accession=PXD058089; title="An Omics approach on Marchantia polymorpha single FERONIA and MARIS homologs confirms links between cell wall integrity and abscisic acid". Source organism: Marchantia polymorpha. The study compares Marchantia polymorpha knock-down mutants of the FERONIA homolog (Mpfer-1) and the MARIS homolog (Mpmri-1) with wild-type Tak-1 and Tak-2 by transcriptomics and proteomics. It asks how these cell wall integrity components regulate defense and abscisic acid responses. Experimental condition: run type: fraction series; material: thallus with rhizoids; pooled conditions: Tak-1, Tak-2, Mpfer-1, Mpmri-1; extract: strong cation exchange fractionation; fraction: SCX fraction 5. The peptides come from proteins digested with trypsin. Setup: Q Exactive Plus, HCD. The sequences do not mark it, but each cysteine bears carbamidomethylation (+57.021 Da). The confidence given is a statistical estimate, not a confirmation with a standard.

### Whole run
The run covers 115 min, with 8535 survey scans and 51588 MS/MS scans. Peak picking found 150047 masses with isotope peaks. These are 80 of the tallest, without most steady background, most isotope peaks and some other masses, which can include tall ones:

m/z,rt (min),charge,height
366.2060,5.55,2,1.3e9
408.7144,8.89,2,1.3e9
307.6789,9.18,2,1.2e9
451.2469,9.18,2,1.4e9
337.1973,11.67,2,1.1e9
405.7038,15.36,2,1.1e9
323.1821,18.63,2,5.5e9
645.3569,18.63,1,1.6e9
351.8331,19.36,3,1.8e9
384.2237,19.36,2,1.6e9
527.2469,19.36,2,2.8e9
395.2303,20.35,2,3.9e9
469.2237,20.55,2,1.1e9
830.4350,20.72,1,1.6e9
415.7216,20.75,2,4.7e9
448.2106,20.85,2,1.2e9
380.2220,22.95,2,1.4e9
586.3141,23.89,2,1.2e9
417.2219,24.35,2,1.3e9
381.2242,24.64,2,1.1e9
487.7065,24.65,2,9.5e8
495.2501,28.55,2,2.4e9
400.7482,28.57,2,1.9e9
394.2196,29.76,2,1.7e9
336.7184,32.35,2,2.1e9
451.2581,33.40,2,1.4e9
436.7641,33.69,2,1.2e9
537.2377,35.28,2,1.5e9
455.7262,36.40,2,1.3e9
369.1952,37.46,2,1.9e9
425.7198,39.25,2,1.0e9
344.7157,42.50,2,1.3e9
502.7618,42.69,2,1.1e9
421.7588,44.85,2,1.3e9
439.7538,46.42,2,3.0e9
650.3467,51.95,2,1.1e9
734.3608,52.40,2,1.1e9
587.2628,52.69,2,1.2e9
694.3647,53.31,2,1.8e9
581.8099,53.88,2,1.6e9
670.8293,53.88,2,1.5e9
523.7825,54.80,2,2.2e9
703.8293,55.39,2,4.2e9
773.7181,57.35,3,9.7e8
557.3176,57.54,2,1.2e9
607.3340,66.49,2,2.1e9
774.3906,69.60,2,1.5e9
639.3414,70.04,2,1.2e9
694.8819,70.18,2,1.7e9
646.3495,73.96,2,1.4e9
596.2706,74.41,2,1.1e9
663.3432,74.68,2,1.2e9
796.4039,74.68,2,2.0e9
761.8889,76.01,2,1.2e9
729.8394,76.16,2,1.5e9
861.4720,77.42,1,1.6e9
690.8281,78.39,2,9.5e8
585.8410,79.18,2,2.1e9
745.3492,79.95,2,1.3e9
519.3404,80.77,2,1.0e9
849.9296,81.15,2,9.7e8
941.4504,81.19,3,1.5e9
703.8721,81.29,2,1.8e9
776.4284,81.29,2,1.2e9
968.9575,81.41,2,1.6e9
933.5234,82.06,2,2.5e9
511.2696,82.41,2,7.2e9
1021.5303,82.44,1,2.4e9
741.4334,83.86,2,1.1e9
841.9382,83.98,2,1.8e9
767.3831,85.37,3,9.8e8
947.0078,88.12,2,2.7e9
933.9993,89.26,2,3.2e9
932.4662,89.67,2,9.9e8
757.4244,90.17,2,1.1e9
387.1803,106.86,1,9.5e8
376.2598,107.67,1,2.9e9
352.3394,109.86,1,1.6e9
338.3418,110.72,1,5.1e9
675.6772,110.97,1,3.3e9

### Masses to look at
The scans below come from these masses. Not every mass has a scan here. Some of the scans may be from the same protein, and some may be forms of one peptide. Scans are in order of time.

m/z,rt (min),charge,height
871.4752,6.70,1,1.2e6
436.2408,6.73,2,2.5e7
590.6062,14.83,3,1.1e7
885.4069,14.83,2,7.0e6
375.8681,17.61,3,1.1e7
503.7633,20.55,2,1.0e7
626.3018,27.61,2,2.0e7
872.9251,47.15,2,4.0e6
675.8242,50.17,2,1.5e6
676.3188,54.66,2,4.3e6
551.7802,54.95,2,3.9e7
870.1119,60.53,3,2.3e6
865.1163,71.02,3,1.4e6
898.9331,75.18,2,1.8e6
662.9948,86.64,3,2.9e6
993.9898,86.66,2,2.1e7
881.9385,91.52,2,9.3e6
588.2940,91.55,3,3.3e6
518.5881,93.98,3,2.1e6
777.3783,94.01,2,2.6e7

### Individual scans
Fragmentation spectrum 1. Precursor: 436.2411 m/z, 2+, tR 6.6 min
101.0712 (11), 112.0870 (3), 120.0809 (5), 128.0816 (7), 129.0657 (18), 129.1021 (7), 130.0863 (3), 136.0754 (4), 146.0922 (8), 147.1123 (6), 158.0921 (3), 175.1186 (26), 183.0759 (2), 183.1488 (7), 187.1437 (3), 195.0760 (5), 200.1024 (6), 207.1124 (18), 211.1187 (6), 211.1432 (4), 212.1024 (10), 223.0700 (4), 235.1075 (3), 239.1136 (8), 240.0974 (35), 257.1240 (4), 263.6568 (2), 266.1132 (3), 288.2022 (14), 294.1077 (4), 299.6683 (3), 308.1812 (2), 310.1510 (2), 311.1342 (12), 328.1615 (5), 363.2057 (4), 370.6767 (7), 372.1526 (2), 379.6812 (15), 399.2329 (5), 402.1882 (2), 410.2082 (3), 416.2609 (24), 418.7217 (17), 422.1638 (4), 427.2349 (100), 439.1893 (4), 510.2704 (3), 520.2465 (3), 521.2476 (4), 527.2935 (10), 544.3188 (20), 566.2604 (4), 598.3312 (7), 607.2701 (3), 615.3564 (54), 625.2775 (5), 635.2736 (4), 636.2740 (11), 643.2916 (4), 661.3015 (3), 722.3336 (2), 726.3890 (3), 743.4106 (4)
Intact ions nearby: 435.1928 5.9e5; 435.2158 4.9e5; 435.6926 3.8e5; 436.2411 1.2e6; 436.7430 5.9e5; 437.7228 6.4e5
Suggested sequence: QQAQQLR
Confidence: 99%
Peak assignments:
- parent-H2O²⁺, 427.2349
- y5, 615.3564
- b2-NH3, 240.0974
- y1, 175.1186
- y3, 416.2609
- y4, 544.3188
- y2, 288.2022
- b3-NH3, 311.1342
- a1, 101.0712
- y4-NH3, 527.2935
- b2-H2O, 239.1136
- y5-NH3, 598.3312
- internal-QA, 200.1024
- y3-NH3, 399.2329
- b3, 328.1615
- y6, 743.4106
- b2, 257.1240
- b4-NH3, 439.1893
- y6-NH3, 726.3890
- y1-NH3, 158.0921
- imm R-NH3, 112.0870
- y5-NH3²⁺, 299.6683
- b3-H2O, 310.1510
- y5²⁺, 308.1812

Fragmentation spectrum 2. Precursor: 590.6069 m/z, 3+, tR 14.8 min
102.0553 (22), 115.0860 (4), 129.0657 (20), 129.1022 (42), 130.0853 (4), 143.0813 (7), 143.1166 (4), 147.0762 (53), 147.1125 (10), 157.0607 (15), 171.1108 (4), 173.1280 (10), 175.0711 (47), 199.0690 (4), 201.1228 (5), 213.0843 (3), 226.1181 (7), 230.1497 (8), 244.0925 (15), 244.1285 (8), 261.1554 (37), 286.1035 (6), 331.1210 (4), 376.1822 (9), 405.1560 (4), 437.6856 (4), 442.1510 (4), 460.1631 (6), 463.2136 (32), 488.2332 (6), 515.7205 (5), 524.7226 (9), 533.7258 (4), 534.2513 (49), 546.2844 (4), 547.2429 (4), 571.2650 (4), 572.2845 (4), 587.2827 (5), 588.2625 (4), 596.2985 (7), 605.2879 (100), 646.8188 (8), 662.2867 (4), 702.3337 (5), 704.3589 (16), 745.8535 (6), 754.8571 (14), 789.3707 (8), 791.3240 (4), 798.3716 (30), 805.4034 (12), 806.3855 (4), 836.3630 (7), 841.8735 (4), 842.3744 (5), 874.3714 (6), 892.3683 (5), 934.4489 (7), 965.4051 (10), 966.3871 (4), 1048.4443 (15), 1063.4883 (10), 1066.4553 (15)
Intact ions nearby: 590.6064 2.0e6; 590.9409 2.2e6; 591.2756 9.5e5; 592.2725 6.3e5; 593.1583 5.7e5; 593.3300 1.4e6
Suggested sequence: SSSSETKEETVAASDNK
Confidence: 99%
Peak assignments:
- y6, 605.2879
- a2, 147.0762
- y5, 534.2513
- b2, 175.0711
- y1-H2O, 129.1022
- y2, 261.1554
- y4, 463.2136
- y15²⁺, 798.3716
- imm E, 102.0553
- y7, 704.3589
- b10-H2O, 1048.4443
- b10, 1066.4553
- b3-H2O, 244.0925
- b2-H2O, 157.0607
- y14²⁺, 754.8571
- y8, 805.4034
- y10, 1063.4883
- b9, 965.4051
- y1, 147.1125
- internal-TV-CO, 173.1280
- y3, 376.1822
- b10-H2O²⁺, 524.7226
- internal-TK, 230.1497
- y12²⁺, 646.8188
- y2-NH3, 244.1285
- y15-H2O²⁺, 789.3707
- y9, 934.4489
- b8, 836.3630
- internal-AA, 143.0813
- y11²⁺, 596.2985
- internal-ETKE, 488.2332
- b5-H2O, 460.1631
- y14-H2O²⁺, 745.8535
- internal-TV, 201.1228
- y6-H2O, 587.2827
- y13-H2O²⁺, 702.3337
- internal-AA-CO, 115.0860
- internal-VA, 171.1108
- b4-H2O, 331.1210
- y6-NH3, 588.2625
- b10²⁺, 533.7258
- internal-VA-CO, 143.1166
- y1-NH3, 130.0853

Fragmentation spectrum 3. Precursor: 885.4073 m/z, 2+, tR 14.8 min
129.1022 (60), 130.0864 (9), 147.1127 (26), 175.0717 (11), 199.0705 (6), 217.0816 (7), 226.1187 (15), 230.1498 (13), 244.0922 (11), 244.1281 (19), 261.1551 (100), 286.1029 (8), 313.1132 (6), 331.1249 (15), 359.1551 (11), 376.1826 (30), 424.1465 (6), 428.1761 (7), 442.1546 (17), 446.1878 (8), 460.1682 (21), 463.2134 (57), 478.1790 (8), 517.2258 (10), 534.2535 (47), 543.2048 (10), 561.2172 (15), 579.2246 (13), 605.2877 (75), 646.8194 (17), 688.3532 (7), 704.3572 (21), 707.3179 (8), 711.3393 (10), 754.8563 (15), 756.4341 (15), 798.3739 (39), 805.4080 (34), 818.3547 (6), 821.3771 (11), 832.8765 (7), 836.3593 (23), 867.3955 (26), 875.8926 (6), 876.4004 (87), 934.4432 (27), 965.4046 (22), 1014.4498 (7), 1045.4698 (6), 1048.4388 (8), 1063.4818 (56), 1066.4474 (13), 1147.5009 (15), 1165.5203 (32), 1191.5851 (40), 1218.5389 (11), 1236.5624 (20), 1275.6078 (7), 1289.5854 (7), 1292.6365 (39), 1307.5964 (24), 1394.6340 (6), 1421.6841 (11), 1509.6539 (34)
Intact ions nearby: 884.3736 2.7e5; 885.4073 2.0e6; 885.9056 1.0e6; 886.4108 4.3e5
The same neutral mass as scan 2, at another charge and at about the same time. Shared peaks include that scan's y6, y7, y8, y9, y10, y12²⁺, y14²⁺ and y15²⁺.
Suggested sequence: SSSSETKEETVAASDNK
Confidence: 99%
Peak assignments:
- y2, 261.1551
- parent-H2O²⁺, 876.4004
- y6, 605.2877
- y1-H2O, 129.1022
- y4, 463.2134
- y10, 1063.4818
- y5, 534.2535
- y11, 1191.5851
- y12, 1292.6365
- y15²⁺, 798.3739
- b15, 1509.6539
- y8, 805.4080
- b11, 1165.5203
- y3, 376.1826
- y9, 934.4432
- y1, 147.1127
- b13, 1307.5964
- b8, 836.3593
- b9, 965.4046
- y7, 704.3572
- b5-H2O, 460.1682
- b12, 1236.5624
- y2-NH3, 244.1281
- y12²⁺, 646.8194
- b11-H2O, 1147.5009
- y14²⁺, 754.8563
- b6-H2O, 561.2172
- b4-H2O, 331.1249
- internal-TK, 230.1498
- b6, 579.2246
- b10, 1066.4474
- b12-H2O, 1218.5389
- b3-H2O, 244.0922
- y3-NH3, 359.1551
- b2, 175.0717
- y13, 1421.6841
- y13²⁺, 711.3393
- y5-NH3, 517.2258
- y1-NH3, 130.0864
- b10-H2O, 1048.4388
- b7, 707.3179
- y4-NH3, 446.1878
- b5, 478.1790
- y16-H2O²⁺, 832.8765
- b13-H2O, 1289.5854
- y12-NH3, 1275.6078
- internal-SE, 217.0816
- b14, 1394.6340
- internal-SE-H2O, 199.0705
- y10-H2O, 1045.4698
- b8-H2O, 818.3547

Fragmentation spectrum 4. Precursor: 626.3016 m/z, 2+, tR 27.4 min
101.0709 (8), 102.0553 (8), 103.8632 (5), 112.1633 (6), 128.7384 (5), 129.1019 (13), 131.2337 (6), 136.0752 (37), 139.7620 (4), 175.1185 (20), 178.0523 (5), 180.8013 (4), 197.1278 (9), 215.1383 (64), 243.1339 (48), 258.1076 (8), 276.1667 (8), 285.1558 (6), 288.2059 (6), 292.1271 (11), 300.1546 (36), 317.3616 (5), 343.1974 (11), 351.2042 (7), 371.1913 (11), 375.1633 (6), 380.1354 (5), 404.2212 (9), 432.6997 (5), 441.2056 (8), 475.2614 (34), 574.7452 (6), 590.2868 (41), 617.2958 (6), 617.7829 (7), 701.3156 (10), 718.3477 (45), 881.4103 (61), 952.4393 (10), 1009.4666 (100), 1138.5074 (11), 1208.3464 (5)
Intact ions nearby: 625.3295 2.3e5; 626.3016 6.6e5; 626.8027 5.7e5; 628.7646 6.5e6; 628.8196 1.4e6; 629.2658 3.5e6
Suggested sequence: LEGAYQDAQTR
Confidence: 99%
Peak assignments:
- y9, 1009.4666
- a2, 215.1383
- y7, 881.4103
- b2, 243.1339
- y6, 718.3477
- y5, 590.2868
- imm Y, 136.0752
- b3, 300.1546
- y4, 475.2614
- y1, 175.1185
- y10, 1138.5074
- a4, 343.1974
- internal-YQ, 292.1271
- b4, 371.1913
- y8, 952.4393
- y6-NH3, 701.3156
- y3, 404.2212
- y7²⁺, 441.2056
- internal-EGA, 258.1076
- imm Q, 101.0709
- y2, 276.1667
- imm E, 102.0553
- parent-NH3²⁺, 617.7829
- parent-H2O²⁺, 617.2958
- y7-NH3²⁺, 432.6997

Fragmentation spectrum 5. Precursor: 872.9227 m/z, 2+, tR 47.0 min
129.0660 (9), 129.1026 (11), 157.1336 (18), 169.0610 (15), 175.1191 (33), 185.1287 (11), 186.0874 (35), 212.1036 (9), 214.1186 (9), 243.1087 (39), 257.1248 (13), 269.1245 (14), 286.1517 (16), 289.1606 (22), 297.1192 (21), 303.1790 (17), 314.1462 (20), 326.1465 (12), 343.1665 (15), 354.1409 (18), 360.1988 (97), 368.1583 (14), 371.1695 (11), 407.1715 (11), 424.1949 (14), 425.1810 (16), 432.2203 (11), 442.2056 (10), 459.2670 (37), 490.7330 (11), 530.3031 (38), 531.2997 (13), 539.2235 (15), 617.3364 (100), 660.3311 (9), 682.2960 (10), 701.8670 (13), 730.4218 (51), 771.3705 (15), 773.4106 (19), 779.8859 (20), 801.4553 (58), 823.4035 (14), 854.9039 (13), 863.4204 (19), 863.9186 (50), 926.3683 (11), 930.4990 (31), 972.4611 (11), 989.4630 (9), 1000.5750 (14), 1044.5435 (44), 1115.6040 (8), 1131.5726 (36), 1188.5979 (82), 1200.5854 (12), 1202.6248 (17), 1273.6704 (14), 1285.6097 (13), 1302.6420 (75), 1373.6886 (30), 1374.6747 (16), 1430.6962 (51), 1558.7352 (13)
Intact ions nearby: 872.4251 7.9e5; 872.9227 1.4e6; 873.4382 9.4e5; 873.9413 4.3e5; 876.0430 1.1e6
Suggested sequence: GQGAGANGSNEALSAVANR picked at isotope +1
Confidence: 99%
Peak assignments:
- y6, 617.3364
- y3, 360.1988
- y12, 1188.5979
- y13, 1302.6420
- y8, 801.4553
- y15, 1430.6962
- y7, 730.4218
- parent-H2O²⁺+i, 863.9186
- y10, 1044.5435
- b3, 243.1087
- y5, 530.3031
- y4, 459.2670
- y11, 1131.5726
- b2, 186.0874
- y1, 175.1191
- y9, 930.4990
- y14, 1373.6886
- y2, 289.1606
- b4-NH3, 297.1192
- b4, 314.1462
- y17²⁺, 779.8859
- parent-H2O²⁺, 863.4204
- internal-AL-CO, 157.1336
- b5-NH3, 354.1409
- a4, 286.1517
- b6-NH3, 425.1810
- b2-NH3, 169.0610
- y17-NH3²⁺, 771.3705
- b7-NH3, 539.2235
- b6-H2O, 424.1949
- y13-NH3, 1285.6097
- internal-QGA, 257.1248
- b11-NH3, 926.3683
- internal-AL, 185.1287
- b5, 371.1695
- b9-H2O, 682.2960
- b6, 442.2056
- internal-GA, 129.0660

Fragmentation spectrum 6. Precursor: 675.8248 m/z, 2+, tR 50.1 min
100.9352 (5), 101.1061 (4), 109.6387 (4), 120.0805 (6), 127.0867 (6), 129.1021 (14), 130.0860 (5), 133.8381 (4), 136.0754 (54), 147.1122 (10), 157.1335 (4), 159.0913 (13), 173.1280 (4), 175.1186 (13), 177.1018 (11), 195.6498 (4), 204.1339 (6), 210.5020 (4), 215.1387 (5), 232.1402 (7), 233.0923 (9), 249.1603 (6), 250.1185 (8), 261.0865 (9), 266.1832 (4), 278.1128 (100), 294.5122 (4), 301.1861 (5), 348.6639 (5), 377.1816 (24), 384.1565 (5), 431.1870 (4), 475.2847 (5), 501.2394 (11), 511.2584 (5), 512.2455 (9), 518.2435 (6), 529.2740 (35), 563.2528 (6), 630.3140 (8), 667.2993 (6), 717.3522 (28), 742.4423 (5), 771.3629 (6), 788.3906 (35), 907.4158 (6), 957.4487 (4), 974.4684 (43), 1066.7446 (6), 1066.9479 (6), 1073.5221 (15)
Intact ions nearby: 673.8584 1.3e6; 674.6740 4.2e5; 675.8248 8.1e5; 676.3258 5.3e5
Suggested sequence: YNVWASTPNGNK
Confidence: 99%
Peak assignments:
- b2, 278.1128
- imm Y, 136.0754
- y9, 974.4684
- y5, 529.2740
- y8, 788.3906
- y7, 717.3522
- b3, 377.1816
- y10, 1073.5221
- y1-H2O, 129.1021
- imm W, 159.0913
- y1, 147.1122
- y5-NH3, 512.2455
- b2-NH3, 261.0865
- a2, 250.1185
- y6, 630.3140
- b4, 563.2528
- y8-NH3, 771.3629
- y1-NH3, 130.0860
- y9-NH3, 957.4487
- imm K, 101.1061

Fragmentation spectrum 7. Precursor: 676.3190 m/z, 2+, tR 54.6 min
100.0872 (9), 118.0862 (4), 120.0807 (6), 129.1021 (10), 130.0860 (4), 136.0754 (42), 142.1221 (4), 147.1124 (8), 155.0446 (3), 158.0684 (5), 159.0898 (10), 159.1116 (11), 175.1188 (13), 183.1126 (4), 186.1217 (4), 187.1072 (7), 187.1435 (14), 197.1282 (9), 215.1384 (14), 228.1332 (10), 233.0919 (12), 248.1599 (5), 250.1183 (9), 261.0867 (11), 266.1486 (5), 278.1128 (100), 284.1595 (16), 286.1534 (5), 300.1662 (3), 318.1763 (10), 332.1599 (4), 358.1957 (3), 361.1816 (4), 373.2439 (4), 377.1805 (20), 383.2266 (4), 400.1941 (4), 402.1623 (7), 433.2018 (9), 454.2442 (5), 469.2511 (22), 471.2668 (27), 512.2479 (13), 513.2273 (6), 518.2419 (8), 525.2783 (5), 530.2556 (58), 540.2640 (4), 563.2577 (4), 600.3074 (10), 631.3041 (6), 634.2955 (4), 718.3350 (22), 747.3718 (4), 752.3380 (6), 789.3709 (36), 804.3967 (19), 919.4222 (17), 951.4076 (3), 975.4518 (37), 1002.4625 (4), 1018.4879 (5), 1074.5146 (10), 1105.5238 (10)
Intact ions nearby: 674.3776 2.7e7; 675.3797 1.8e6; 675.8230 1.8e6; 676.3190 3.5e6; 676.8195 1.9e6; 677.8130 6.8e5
Against scan 6, the neutral mass is about 0.99 Da heavier. Recurring here: that scan's b2, b3, b4 and y1. Shifted by that mass: scan 6's y5 to 530.2556, y6 to 631.3041, y7 to 718.3350, y8 to 789.3709, y9 to 975.4518.
Suggested sequence: YNVWASTPN[+0.9840]GNK
Confidence: 98%
Peak assignments:
- b2, 278.1128
- y5, 530.2556
- imm Y, 136.0754
- y9, 975.4518
- y8, 789.3709
- y7, 718.3350
- b3, 377.1805
- b8, 919.4222
- b2-NH3, 261.0867
- y10, 1074.5146
- imm W, 159.0898
- y3, 318.1763
- y1-H2O, 129.1021
- a2, 250.1183
- y4, 433.2018
- y1, 147.1124
- y5-NH3, 513.2273
- y6, 631.3041
- internal-VW, 286.1534
- b5, 634.2955
- b4, 563.2577
- internal-NVW, 400.1941
- y1-NH3, 130.0860
- y3-H2O, 300.1662

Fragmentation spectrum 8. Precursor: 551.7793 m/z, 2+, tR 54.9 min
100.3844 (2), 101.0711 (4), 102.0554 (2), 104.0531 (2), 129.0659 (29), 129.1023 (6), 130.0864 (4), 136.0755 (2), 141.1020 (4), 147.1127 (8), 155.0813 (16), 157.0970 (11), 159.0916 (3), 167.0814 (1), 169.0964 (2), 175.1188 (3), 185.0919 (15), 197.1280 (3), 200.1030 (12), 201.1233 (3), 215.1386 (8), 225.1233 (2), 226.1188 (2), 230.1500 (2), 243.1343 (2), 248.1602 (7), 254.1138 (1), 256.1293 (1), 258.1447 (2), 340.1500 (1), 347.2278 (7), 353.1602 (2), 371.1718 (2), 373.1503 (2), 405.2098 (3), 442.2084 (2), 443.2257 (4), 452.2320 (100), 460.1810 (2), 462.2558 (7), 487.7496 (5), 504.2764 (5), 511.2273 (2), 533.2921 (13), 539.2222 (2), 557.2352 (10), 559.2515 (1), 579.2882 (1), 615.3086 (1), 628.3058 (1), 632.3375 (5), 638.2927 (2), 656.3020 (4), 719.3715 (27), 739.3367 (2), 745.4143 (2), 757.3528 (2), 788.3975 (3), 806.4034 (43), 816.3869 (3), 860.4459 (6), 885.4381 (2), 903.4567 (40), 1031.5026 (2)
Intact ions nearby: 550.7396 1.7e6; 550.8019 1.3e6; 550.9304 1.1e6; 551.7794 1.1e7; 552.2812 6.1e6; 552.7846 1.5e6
Suggested sequence: AGAPSWADVTK
Confidence: 99%
Peak assignments:
- y8²⁺, 452.2320
- y7, 806.4034
- y8, 903.4567
- b2, 129.0659
- y6, 719.3715
- internal-PS, 185.0919
- y5, 533.2921
- b3, 200.1030
- internal-PS-CO, 157.0970
- internal-PSWAD, 557.2352
- y1, 147.1127
- y3, 347.2278
- y2, 248.1602
- y4, 462.2558
- y1-H2O, 129.1023
- y9²⁺, 487.7496
- a2, 101.0711
- y1-NH3, 130.0864
- internal-PSWADV, 656.3020
- internal-AP-CO, 141.1020
- y8-H2O²⁺, 443.2257
- imm W, 159.0916
- internal-VT, 201.1233
- y7-H2O, 788.3975
- internal-AP, 169.0964
- internal-PSW-H2O, 353.1602
- y8-H2O, 885.4381
- internal-PSW, 371.1718
- internal-APSW, 442.2084
- internal-GAP, 226.1188
- internal-SWAD, 460.1810
- internal-WAD, 373.1503
- y5-H2O²⁺, 258.1447
- y2-H2O, 230.1500
- internal-APS, 256.1293
- internal-PS-H2O, 167.0814

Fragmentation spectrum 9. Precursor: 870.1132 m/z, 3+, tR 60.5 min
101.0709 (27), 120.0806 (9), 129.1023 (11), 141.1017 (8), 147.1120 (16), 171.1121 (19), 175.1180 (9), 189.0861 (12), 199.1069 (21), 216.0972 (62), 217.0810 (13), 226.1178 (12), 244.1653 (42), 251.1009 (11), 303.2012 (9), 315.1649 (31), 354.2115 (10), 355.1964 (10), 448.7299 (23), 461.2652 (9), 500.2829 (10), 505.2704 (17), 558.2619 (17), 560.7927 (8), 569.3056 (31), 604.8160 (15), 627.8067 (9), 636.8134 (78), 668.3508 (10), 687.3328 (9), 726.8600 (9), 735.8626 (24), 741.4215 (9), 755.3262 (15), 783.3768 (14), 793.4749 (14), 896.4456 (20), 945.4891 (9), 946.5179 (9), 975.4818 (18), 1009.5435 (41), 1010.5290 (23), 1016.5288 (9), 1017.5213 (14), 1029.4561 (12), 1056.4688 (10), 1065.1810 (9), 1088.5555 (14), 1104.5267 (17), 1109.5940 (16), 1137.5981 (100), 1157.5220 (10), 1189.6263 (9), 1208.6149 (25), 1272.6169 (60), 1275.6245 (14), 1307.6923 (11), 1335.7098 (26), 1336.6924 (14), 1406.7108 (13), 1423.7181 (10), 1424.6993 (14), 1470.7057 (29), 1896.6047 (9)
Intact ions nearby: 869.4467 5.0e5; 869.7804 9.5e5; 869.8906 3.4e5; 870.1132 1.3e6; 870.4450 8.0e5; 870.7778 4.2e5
Suggested sequence: SEQGRPQLLQPTPAESM[+15.9949]QLQQPK picked at isotope +1
Confidence: 99%
Peak assignments:
- b10, 1137.5981
- y11²⁺, 636.8134
- y11, 1272.6169
- y2, 244.1653
- b9, 1009.5435
- b10²⁺, 569.3056
- y13, 1470.7057
- imm Q, 101.0709
- b12, 1335.7098
- y11-CH4SO, 1208.6149
- y13²⁺, 735.8626
- b8²⁺, 448.7299
- internal-PT, 199.1069
- b8, 896.4456
- internal-PT-CO, 171.1121
- y8, 975.4818
- b9²⁺, 505.2704
- b5, 558.2619
- y9, 1104.5267
- a10, 1109.5940
- y1, 147.1120
- y11-CH4SO²⁺, 604.8160
- b7, 783.3768
- y13-CH4SO, 1406.7108
- b2, 217.0810
- internal-PQ, 226.1178
- a2, 189.0861
- a12, 1307.6923
- y1-H2O, 129.1023
- b12²⁺, 668.3508
- y3-H2O, 354.2115
- y4, 500.2829
- y3-NH3, 355.1964
- y11-H2O²⁺, 627.8067
- y6, 741.4215
- y13-H2O²⁺, 726.8600
- y18-H2O²⁺, 1016.5288
- y12²⁺, 687.3328
- b10-NH3²⁺, 560.7927

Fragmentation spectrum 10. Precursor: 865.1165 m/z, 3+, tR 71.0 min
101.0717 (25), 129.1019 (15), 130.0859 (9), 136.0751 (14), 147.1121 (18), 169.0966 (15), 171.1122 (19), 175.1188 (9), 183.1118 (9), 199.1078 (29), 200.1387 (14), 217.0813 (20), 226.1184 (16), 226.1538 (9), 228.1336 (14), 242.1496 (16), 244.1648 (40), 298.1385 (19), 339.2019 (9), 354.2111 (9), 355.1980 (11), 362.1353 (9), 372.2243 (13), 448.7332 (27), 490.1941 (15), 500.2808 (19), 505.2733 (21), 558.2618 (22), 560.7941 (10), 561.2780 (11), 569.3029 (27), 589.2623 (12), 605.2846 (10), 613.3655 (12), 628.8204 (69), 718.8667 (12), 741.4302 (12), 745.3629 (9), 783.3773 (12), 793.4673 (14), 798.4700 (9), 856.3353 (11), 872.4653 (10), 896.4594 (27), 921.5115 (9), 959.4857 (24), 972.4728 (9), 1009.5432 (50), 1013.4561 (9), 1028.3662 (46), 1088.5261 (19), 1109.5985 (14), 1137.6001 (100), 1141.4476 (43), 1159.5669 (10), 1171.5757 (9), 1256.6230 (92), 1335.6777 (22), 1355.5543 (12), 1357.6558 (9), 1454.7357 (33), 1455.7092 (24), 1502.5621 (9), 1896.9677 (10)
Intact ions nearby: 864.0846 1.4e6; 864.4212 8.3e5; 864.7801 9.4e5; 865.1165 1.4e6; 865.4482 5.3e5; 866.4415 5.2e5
Suggested sequence: SEQGRPQLLQPTPAESMQLQQPK picked at isotope +2
Confidence: 99%
Peak assignments:
- b10, 1137.6001
- y11, 1256.6230
- y11²⁺, 628.8204
- b9, 1009.5432
- y2, 244.1648
- y13, 1454.7357
- internal-PT, 199.1078
- b8²⁺, 448.7332
- b10²⁺, 569.3029
- b8, 896.4594
- imm Q, 101.0717
- y8, 959.4857
- b12, 1335.6777
- b5, 558.2618
- b9²⁺, 505.2733
- b2, 217.0813
- y4, 500.2808
- internal-PAE, 298.1385
- y9, 1088.5261
- internal-PT-CO, 171.1122
- y1, 147.1121
- internal-QL, 242.1496
- internal-PQ, 226.1184
- internal-PA, 169.0966
- y1-H2O, 129.1019
- a10, 1109.5985
- y3, 372.2243
- y6, 741.4302
- y5, 613.3655
- b7, 783.3773
- y13-H2O²⁺, 718.8667
- y3-NH3, 355.1980
- y7, 872.4653
- b10-NH3²⁺, 560.7941
- y10, 1159.5669
- internal-PQL, 339.2019
- y12, 1357.6558
- y3-H2O, 354.2111
- y2-H2O, 226.1538
- y1-NH3, 130.0859

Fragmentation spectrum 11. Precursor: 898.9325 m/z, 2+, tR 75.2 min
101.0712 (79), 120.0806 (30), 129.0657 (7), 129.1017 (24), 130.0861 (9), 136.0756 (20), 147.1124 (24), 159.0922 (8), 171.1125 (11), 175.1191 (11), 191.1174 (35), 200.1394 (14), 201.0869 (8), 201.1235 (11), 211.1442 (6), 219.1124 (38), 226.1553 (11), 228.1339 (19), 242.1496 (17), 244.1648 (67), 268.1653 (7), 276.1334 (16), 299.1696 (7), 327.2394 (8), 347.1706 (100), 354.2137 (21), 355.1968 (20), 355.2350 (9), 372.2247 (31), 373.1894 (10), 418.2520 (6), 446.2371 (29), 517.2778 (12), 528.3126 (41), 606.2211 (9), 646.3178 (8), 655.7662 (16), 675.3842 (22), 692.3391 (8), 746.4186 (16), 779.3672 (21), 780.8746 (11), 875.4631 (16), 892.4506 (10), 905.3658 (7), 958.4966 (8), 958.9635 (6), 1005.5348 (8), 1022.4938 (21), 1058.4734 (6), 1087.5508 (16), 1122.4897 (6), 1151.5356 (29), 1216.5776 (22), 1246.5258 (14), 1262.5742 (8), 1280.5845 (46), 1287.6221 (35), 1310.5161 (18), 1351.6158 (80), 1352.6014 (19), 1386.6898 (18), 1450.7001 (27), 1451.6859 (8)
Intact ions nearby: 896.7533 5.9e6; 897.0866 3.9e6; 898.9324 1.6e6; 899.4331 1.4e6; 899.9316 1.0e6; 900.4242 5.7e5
Suggested sequence: AFQVAEEM[+15.9949]EAFGVQPK
Confidence: 99%
Peak assignments:
- b3, 347.1706
- y12, 1351.6158
- imm Q, 101.0712
- y2, 244.1648
- y11, 1280.5845
- y5, 528.3126
- b2, 219.1124
- a2, 191.1174
- y12-CH4SO, 1287.6221
- y3, 372.2247
- imm F, 120.0806
- b4, 446.2371
- y10, 1151.5356
- y13, 1450.7001
- y1-H2O, 129.1017
- y1, 147.1124
- y6, 675.3842
- y11-CH4SO, 1216.5776
- y3-H2O, 354.2137
- y9, 1022.4938
- y3-NH3, 355.1968
- internal-QV, 228.1339
- y13-CH4SO, 1386.6898
- y7, 746.4186
- y8, 875.4631
- internal-FQ, 276.1334
- internal-QV-CO, 200.1394
- b5, 517.2778
- internal-VA, 171.1125
- y14-H2O²⁺, 780.8746
- y2-H2O, 226.1553
- y1-NH3, 130.0861
- y9-CH4SO, 958.4966
- b6, 646.3178
- internal-AE, 201.0869
- y11-H2O, 1262.5742
- internal-QVA, 299.1696
- b8-NH3, 905.3658
- b10-CH4SO, 1058.4734

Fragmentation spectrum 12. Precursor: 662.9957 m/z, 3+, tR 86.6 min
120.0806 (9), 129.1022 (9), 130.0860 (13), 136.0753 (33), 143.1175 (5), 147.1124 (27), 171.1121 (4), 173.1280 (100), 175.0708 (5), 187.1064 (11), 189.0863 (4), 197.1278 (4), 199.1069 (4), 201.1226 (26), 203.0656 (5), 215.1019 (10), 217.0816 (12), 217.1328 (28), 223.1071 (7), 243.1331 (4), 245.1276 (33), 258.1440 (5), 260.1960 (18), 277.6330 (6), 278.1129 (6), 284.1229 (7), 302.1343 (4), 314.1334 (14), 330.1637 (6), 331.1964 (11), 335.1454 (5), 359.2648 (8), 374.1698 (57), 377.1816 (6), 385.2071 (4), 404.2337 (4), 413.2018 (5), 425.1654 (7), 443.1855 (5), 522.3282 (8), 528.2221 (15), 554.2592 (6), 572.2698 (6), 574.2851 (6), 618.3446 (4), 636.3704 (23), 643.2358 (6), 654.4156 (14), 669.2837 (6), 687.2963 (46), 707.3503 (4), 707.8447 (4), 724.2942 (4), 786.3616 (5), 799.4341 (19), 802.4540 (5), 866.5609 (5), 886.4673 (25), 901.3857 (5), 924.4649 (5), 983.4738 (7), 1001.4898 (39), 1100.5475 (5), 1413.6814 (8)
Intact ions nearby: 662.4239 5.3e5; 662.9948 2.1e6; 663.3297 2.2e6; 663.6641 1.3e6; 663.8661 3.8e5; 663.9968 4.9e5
Suggested sequence: SLPFEPTDVDSYNYVIK
Confidence: 99%
Peak assignments:
- a2, 173.1280
- internal-PFE, 374.1698
- internal-PFEPTD, 687.2963
- y8, 1001.4898
- internal-PF, 245.1276
- imm Y, 136.0753
- internal-PF-CO, 217.1328
- y1, 147.1124
- b2, 201.1226
- y7, 886.4673
- y5, 636.3704
- y6, 799.4341
- y2, 260.1960
- internal-PTD, 314.1334
- y1-NH3, 130.0860
- internal-TD, 217.0816
- internal-DV-CO, 187.1064
- internal-DV, 215.1019
- y1-H2O, 129.1022
- imm F, 120.0806
- y3, 359.2648
- y4, 522.3282
- y12, 1413.6814
- internal-VDS-H2O, 284.1229
- y8-H2O, 983.4738
- b5, 574.2851
- internal-YN, 278.1129
- internal-PFEPT, 572.2698
- internal-NYV, 377.1816
- internal-DS-CO, 175.0708
- internal-PTDV, 413.2018
- internal-DS, 203.0656
- internal-PT, 199.1069
- internal-PT-CO, 171.1121
- internal-TD-CO, 189.0863
- internal-VDS, 302.1343
- y12²⁺, 707.3503

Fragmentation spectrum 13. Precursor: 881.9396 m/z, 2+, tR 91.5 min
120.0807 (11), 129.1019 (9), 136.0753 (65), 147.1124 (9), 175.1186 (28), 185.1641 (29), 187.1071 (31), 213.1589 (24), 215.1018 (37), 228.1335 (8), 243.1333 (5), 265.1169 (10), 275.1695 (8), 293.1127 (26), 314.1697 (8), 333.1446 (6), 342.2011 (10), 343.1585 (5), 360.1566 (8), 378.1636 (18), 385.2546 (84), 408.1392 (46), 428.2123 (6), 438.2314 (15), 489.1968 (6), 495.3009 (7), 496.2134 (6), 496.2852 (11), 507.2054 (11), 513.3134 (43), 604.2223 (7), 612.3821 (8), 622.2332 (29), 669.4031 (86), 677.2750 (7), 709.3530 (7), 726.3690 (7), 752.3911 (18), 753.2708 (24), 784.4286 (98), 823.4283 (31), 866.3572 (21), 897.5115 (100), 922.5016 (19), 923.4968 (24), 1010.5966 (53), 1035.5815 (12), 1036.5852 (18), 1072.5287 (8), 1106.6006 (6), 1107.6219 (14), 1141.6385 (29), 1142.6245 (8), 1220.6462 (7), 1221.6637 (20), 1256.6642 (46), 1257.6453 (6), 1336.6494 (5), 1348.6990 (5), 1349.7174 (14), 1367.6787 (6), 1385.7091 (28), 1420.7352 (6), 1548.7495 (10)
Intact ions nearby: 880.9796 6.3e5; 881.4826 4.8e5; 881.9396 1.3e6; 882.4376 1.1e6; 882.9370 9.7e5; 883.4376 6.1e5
Suggested sequence: DVYEDMLLDGVQPLR
Confidence: 99%
Peak assignments:
- y8, 897.5115
- y7, 784.4286
- y6, 669.4031
- y3, 385.2546
- imm Y, 136.0753
- y9, 1010.5966
- internal-YED, 408.1392
- y11, 1256.6642
- y4, 513.3134
- b2, 215.1018
- a2, 187.1071
- b5, 622.2332
- y10, 1141.6385
- y1, 175.1186
- y12, 1385.7091
- internal-YE, 293.1127
- b6, 753.2708
- b7, 866.3572
- b3, 378.1636
- b4, 507.2054
- y4-NH3, 496.2852
- internal-YE-CO, 265.1169
- internal-VQ, 228.1335
- y5, 612.3821
- b3-H2O, 360.1566
- y4-H2O, 495.3009
- b5-H2O, 604.2223
- b4-H2O, 489.1968
Likely also present: VIEAGANALVAGSAVYGAK (2+, m/z 880.98): y1 147.1124, b2 213.1589, y3 275.1695, b3 342.2011, y4 438.2314, y8 752.3911, y9 823.4283, y10 922.5016, y11 1035.5815

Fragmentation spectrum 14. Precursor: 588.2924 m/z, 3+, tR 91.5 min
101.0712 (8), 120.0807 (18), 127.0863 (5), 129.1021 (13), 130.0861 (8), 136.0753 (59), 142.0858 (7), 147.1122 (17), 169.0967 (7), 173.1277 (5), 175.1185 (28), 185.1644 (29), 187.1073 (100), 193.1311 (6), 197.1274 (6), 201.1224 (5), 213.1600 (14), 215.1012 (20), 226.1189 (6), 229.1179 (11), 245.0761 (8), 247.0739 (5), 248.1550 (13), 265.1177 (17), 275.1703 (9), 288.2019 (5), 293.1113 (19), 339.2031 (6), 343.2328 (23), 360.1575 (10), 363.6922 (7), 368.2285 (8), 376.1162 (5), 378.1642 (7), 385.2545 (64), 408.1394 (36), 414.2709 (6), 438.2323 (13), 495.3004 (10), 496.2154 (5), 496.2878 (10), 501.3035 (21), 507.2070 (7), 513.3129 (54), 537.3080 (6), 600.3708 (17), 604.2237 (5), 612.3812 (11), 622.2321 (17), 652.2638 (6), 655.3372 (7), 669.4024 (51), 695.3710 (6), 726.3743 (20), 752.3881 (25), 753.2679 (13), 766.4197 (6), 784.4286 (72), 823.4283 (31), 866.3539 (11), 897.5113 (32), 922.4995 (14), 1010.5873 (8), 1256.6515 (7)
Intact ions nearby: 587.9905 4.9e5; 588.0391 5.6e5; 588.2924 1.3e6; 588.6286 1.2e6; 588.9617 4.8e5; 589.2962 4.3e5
Same neutral mass as scan 13, in a different charge state and at about the same time. The peaks in common include scan 13's y3, y4, y5, y6, y7, y8, y9 and y11.
Suggested sequence: DVYEDMLLDGVQPLR
Confidence: 99%
Peak assignments:
- a2, 187.1073
- y7, 784.4286
- y3, 385.2545
- imm Y, 136.0753
- y4, 513.3129
- y6, 669.4024
- internal-YED, 408.1394
- y8, 897.5113
- y1, 175.1185
- b2, 215.1012
- internal-YE, 293.1113
- internal-YE-CO, 265.1177
- b5, 622.2321
- b6, 753.2679
- y5, 612.3812
- internal-LD, 229.1179
- b7, 866.3539
- y4-H2O, 495.3004
- b3-H2O, 360.1575
- y4-NH3, 496.2878
- y3-NH3, 368.2285
- internal-ED, 245.0761
- imm Q, 101.0712
- y9, 1010.5873
- b3, 378.1642
- y11, 1256.6515
- b4, 507.2070
- internal-QPL, 339.2031
- y3²⁺, 193.1311
- internal-QP, 226.1189
- y7-H2O, 766.4197
- b5-H2O, 604.2237
- internal-DM, 247.0739
- y2, 288.2019
- internal-EDM, 376.1162
- internal-LD-CO, 201.1224
Likely also present: VIEAGANALVAGSAVYGAK (3+, m/z 587.66): y1 147.1122, b2 213.1600, y3 275.1703, y4 438.2323, b7 655.3372, y7 695.3710, b8 726.3743, y8 752.3881, y9 823.4283, y10 922.4995

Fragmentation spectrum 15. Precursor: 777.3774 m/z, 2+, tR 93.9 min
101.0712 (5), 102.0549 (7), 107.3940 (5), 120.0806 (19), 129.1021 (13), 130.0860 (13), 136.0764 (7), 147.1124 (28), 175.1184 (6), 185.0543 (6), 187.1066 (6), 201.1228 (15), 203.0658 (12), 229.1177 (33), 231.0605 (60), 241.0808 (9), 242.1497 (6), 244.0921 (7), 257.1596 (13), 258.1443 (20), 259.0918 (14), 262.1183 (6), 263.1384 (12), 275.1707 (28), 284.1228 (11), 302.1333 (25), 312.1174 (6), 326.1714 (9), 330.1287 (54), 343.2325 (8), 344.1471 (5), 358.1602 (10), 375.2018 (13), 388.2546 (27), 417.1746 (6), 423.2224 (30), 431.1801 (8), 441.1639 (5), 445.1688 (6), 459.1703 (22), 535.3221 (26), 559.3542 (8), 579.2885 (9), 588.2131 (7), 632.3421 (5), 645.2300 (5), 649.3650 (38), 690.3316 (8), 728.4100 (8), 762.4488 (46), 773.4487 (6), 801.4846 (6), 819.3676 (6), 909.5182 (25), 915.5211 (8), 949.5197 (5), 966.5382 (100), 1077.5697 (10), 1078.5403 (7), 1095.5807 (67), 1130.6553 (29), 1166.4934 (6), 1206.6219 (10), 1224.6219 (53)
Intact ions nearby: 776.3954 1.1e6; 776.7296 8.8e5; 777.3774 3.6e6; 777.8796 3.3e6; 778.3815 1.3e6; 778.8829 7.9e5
Suggested sequence: DDVEEGFLNFLQK
Confidence: 99%
Peak assignments:
- y8, 966.5382
- y9, 1095.5807
- b2, 231.0605
- b3, 330.1287
- y10, 1224.6219
- y6, 762.4488
- y5, 649.3650
- internal-VE, 229.1177
- y1, 147.1124
- y2, 275.1707
- y3, 388.2546
- y4, 535.3221
- y7, 909.5182
- a3, 302.1333
- b4, 459.1703
- y2-NH3, 258.1443
- imm F, 120.0806
- internal-VE-CO, 201.1228
- internal-EE, 259.0918
- y1-NH3, 130.0860
- internal-FLN, 375.2018
- y1-H2O, 129.1021
- y2-H2O, 257.1596
- a2, 203.0658
- y10-H2O, 1206.6219
- y9-H2O, 1077.5697
- internal-VEE, 358.1602
- internal-EE-H2O, 241.0808
- b5, 588.2131
- imm E, 102.0549
- internal-NF, 262.1183
- b3-H2O, 312.1174
- b10, 1166.4934
- internal-LQ, 242.1497
- y8-NH3, 949.5197
- b6, 645.2300
- b4-H2O, 441.1639
- y5-NH3, 632.3421
- internal-DVE, 344.1471
- imm Q, 101.0712

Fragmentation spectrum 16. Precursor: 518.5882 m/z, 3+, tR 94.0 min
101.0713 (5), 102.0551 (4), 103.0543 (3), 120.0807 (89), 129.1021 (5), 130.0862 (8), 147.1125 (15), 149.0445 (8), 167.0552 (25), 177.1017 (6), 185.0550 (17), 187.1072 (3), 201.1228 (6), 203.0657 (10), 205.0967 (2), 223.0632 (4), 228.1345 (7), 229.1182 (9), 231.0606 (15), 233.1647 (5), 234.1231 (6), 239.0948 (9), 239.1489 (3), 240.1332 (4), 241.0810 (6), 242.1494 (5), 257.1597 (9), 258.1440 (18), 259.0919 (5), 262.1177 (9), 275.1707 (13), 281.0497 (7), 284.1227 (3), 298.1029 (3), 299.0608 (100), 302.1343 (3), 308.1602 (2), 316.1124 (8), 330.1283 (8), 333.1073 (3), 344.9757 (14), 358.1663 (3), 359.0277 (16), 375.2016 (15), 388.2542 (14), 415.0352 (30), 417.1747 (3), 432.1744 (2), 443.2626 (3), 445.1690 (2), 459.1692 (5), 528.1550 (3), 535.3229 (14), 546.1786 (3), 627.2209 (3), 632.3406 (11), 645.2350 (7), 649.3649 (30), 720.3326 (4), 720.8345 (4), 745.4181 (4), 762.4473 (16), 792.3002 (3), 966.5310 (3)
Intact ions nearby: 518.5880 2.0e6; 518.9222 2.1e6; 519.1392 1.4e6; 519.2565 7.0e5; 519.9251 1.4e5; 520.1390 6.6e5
Same neutral mass as scan 15, in a different charge state and at about the same time. Shared peaks include that scan's b6, y1, y2, y3, y4, y5, y6 and y8.
Suggested sequence: DDVEEGFLNFLQK
Confidence: 99%
Peak assignments:
- imm F, 120.0807
- y5, 649.3649
- y2-NH3, 258.1440
- y6, 762.4473
- y1, 147.1125
- b2, 231.0606
- internal-FLN, 375.2016
- y3, 388.2542
- y4, 535.3229
- y2, 275.1707
- y5-NH3, 632.3406
- a2, 203.0657
- internal-NF, 262.1177
- internal-VE, 229.1182
- y2-H2O, 257.1597
- y1-NH3, 130.0862
- b3, 330.1283
- internal-EEG, 316.1124
- internal-LN, 228.1345
- b6, 645.2350
- internal-VE-CO, 201.1228
- internal-EE-H2O, 241.0810
- internal-GF-CO, 177.1017
- internal-NF-CO, 234.1231
- internal-LQ, 242.1494
- y1-H2O, 129.1021
- b4, 459.1692
- imm Q, 101.0713
- internal-EE, 259.0919
- y6-NH3, 745.4181
- imm E, 102.0551
- internal-EEG-H2O, 298.1029
- b6-H2O, 627.2209
- b7, 792.3002
- y8, 966.5310
- a3, 302.1343
- internal-GF, 205.0967

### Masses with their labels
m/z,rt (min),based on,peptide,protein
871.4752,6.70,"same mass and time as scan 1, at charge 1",QQAQQLR,YTH domain-containing protein (A0AAF6AJV1)
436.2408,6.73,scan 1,QQAQQLR,YTH domain-containing protein (A0AAF6AJV1)
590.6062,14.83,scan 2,SSSSETKEETVAASDNK,YTH domain-containing protein (A0AAF6AJV1)
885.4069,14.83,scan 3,SSSSETKEETVAASDNK,YTH domain-containing protein (A0AAF6AJV1)
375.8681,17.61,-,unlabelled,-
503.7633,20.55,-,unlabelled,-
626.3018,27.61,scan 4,LEGAYQDAQTR,YTH domain-containing protein (A0AAF6AJV1)
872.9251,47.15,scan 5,GQGAGANGSNEALSAVANR picked at isotope +1,YTH domain-containing protein (A0AAF6AJV1)
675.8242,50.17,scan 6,YNVWASTPNGNK,YTH domain-containing protein (A0AAF6AJV1)
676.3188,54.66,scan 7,YNVWASTPN[+0.9840]GNK,YTH domain-containing protein (A0AAF6AJV1)
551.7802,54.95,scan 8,AGAPSWADVTK,YTH domain-containing protein (A0AAF6AJV1)
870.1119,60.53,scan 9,SEQGRPQLLQPTPAESM[+15.9949]QLQQPK picked at isotope +1,YTH domain-containing protein (A0AAF6AJV1)
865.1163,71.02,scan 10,SEQGRPQLLQPTPAESMQLQQPK picked at isotope +2,YTH domain-containing protein (A0AAF6AJV1)
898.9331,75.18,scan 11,AFQVAEEM[+15.9949]EAFGVQPK,PROP1-like PPR domain-containing protein (A0AAF6BW47)
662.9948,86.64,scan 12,SLPFEPTDVDSYNYVIK,PROP1-like PPR domain-containing protein (A0AAF6BW47)
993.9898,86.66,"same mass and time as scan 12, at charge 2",SLPFEPTDVDSYNYVIK,PROP1-like PPR domain-containing protein (A0AAF6BW47)
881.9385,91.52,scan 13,DVYEDMLLDGVQPLR,PROP1-like PPR domain-containing protein (A0AAF6BW47)
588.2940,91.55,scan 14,DVYEDMLLDGVQPLR,PROP1-like PPR domain-containing protein (A0AAF6BW47)
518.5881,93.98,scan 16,DDVEEGFLNFLQK,PROP1-like PPR domain-containing protein (A0AAF6BW47)
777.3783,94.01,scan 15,DDVEEGFLNFLQK,PROP1-like PPR domain-containing protein (A0AAF6BW47)

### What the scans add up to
- Scans 1, 2, 3, 4, 5, 6, 7, 8, 9 and 10: 7 peptides of YTH domain-containing protein (Mp_1g00140, A0AAF6AJV1). These scans cover residues 264-274, 428-446, 480-491, 493-503, 628-634, 654-676 and 727-743 of its 778 residues.
- Scans 11, 12, 13, 14, 15 and 16: 4 peptides of PROP1-like PPR domain-containing protein (Mp_7g04570, A0AAF6BW47). These scans cover residues 68-84, 97-111, 165-180 and 268-280 of its 542 residues.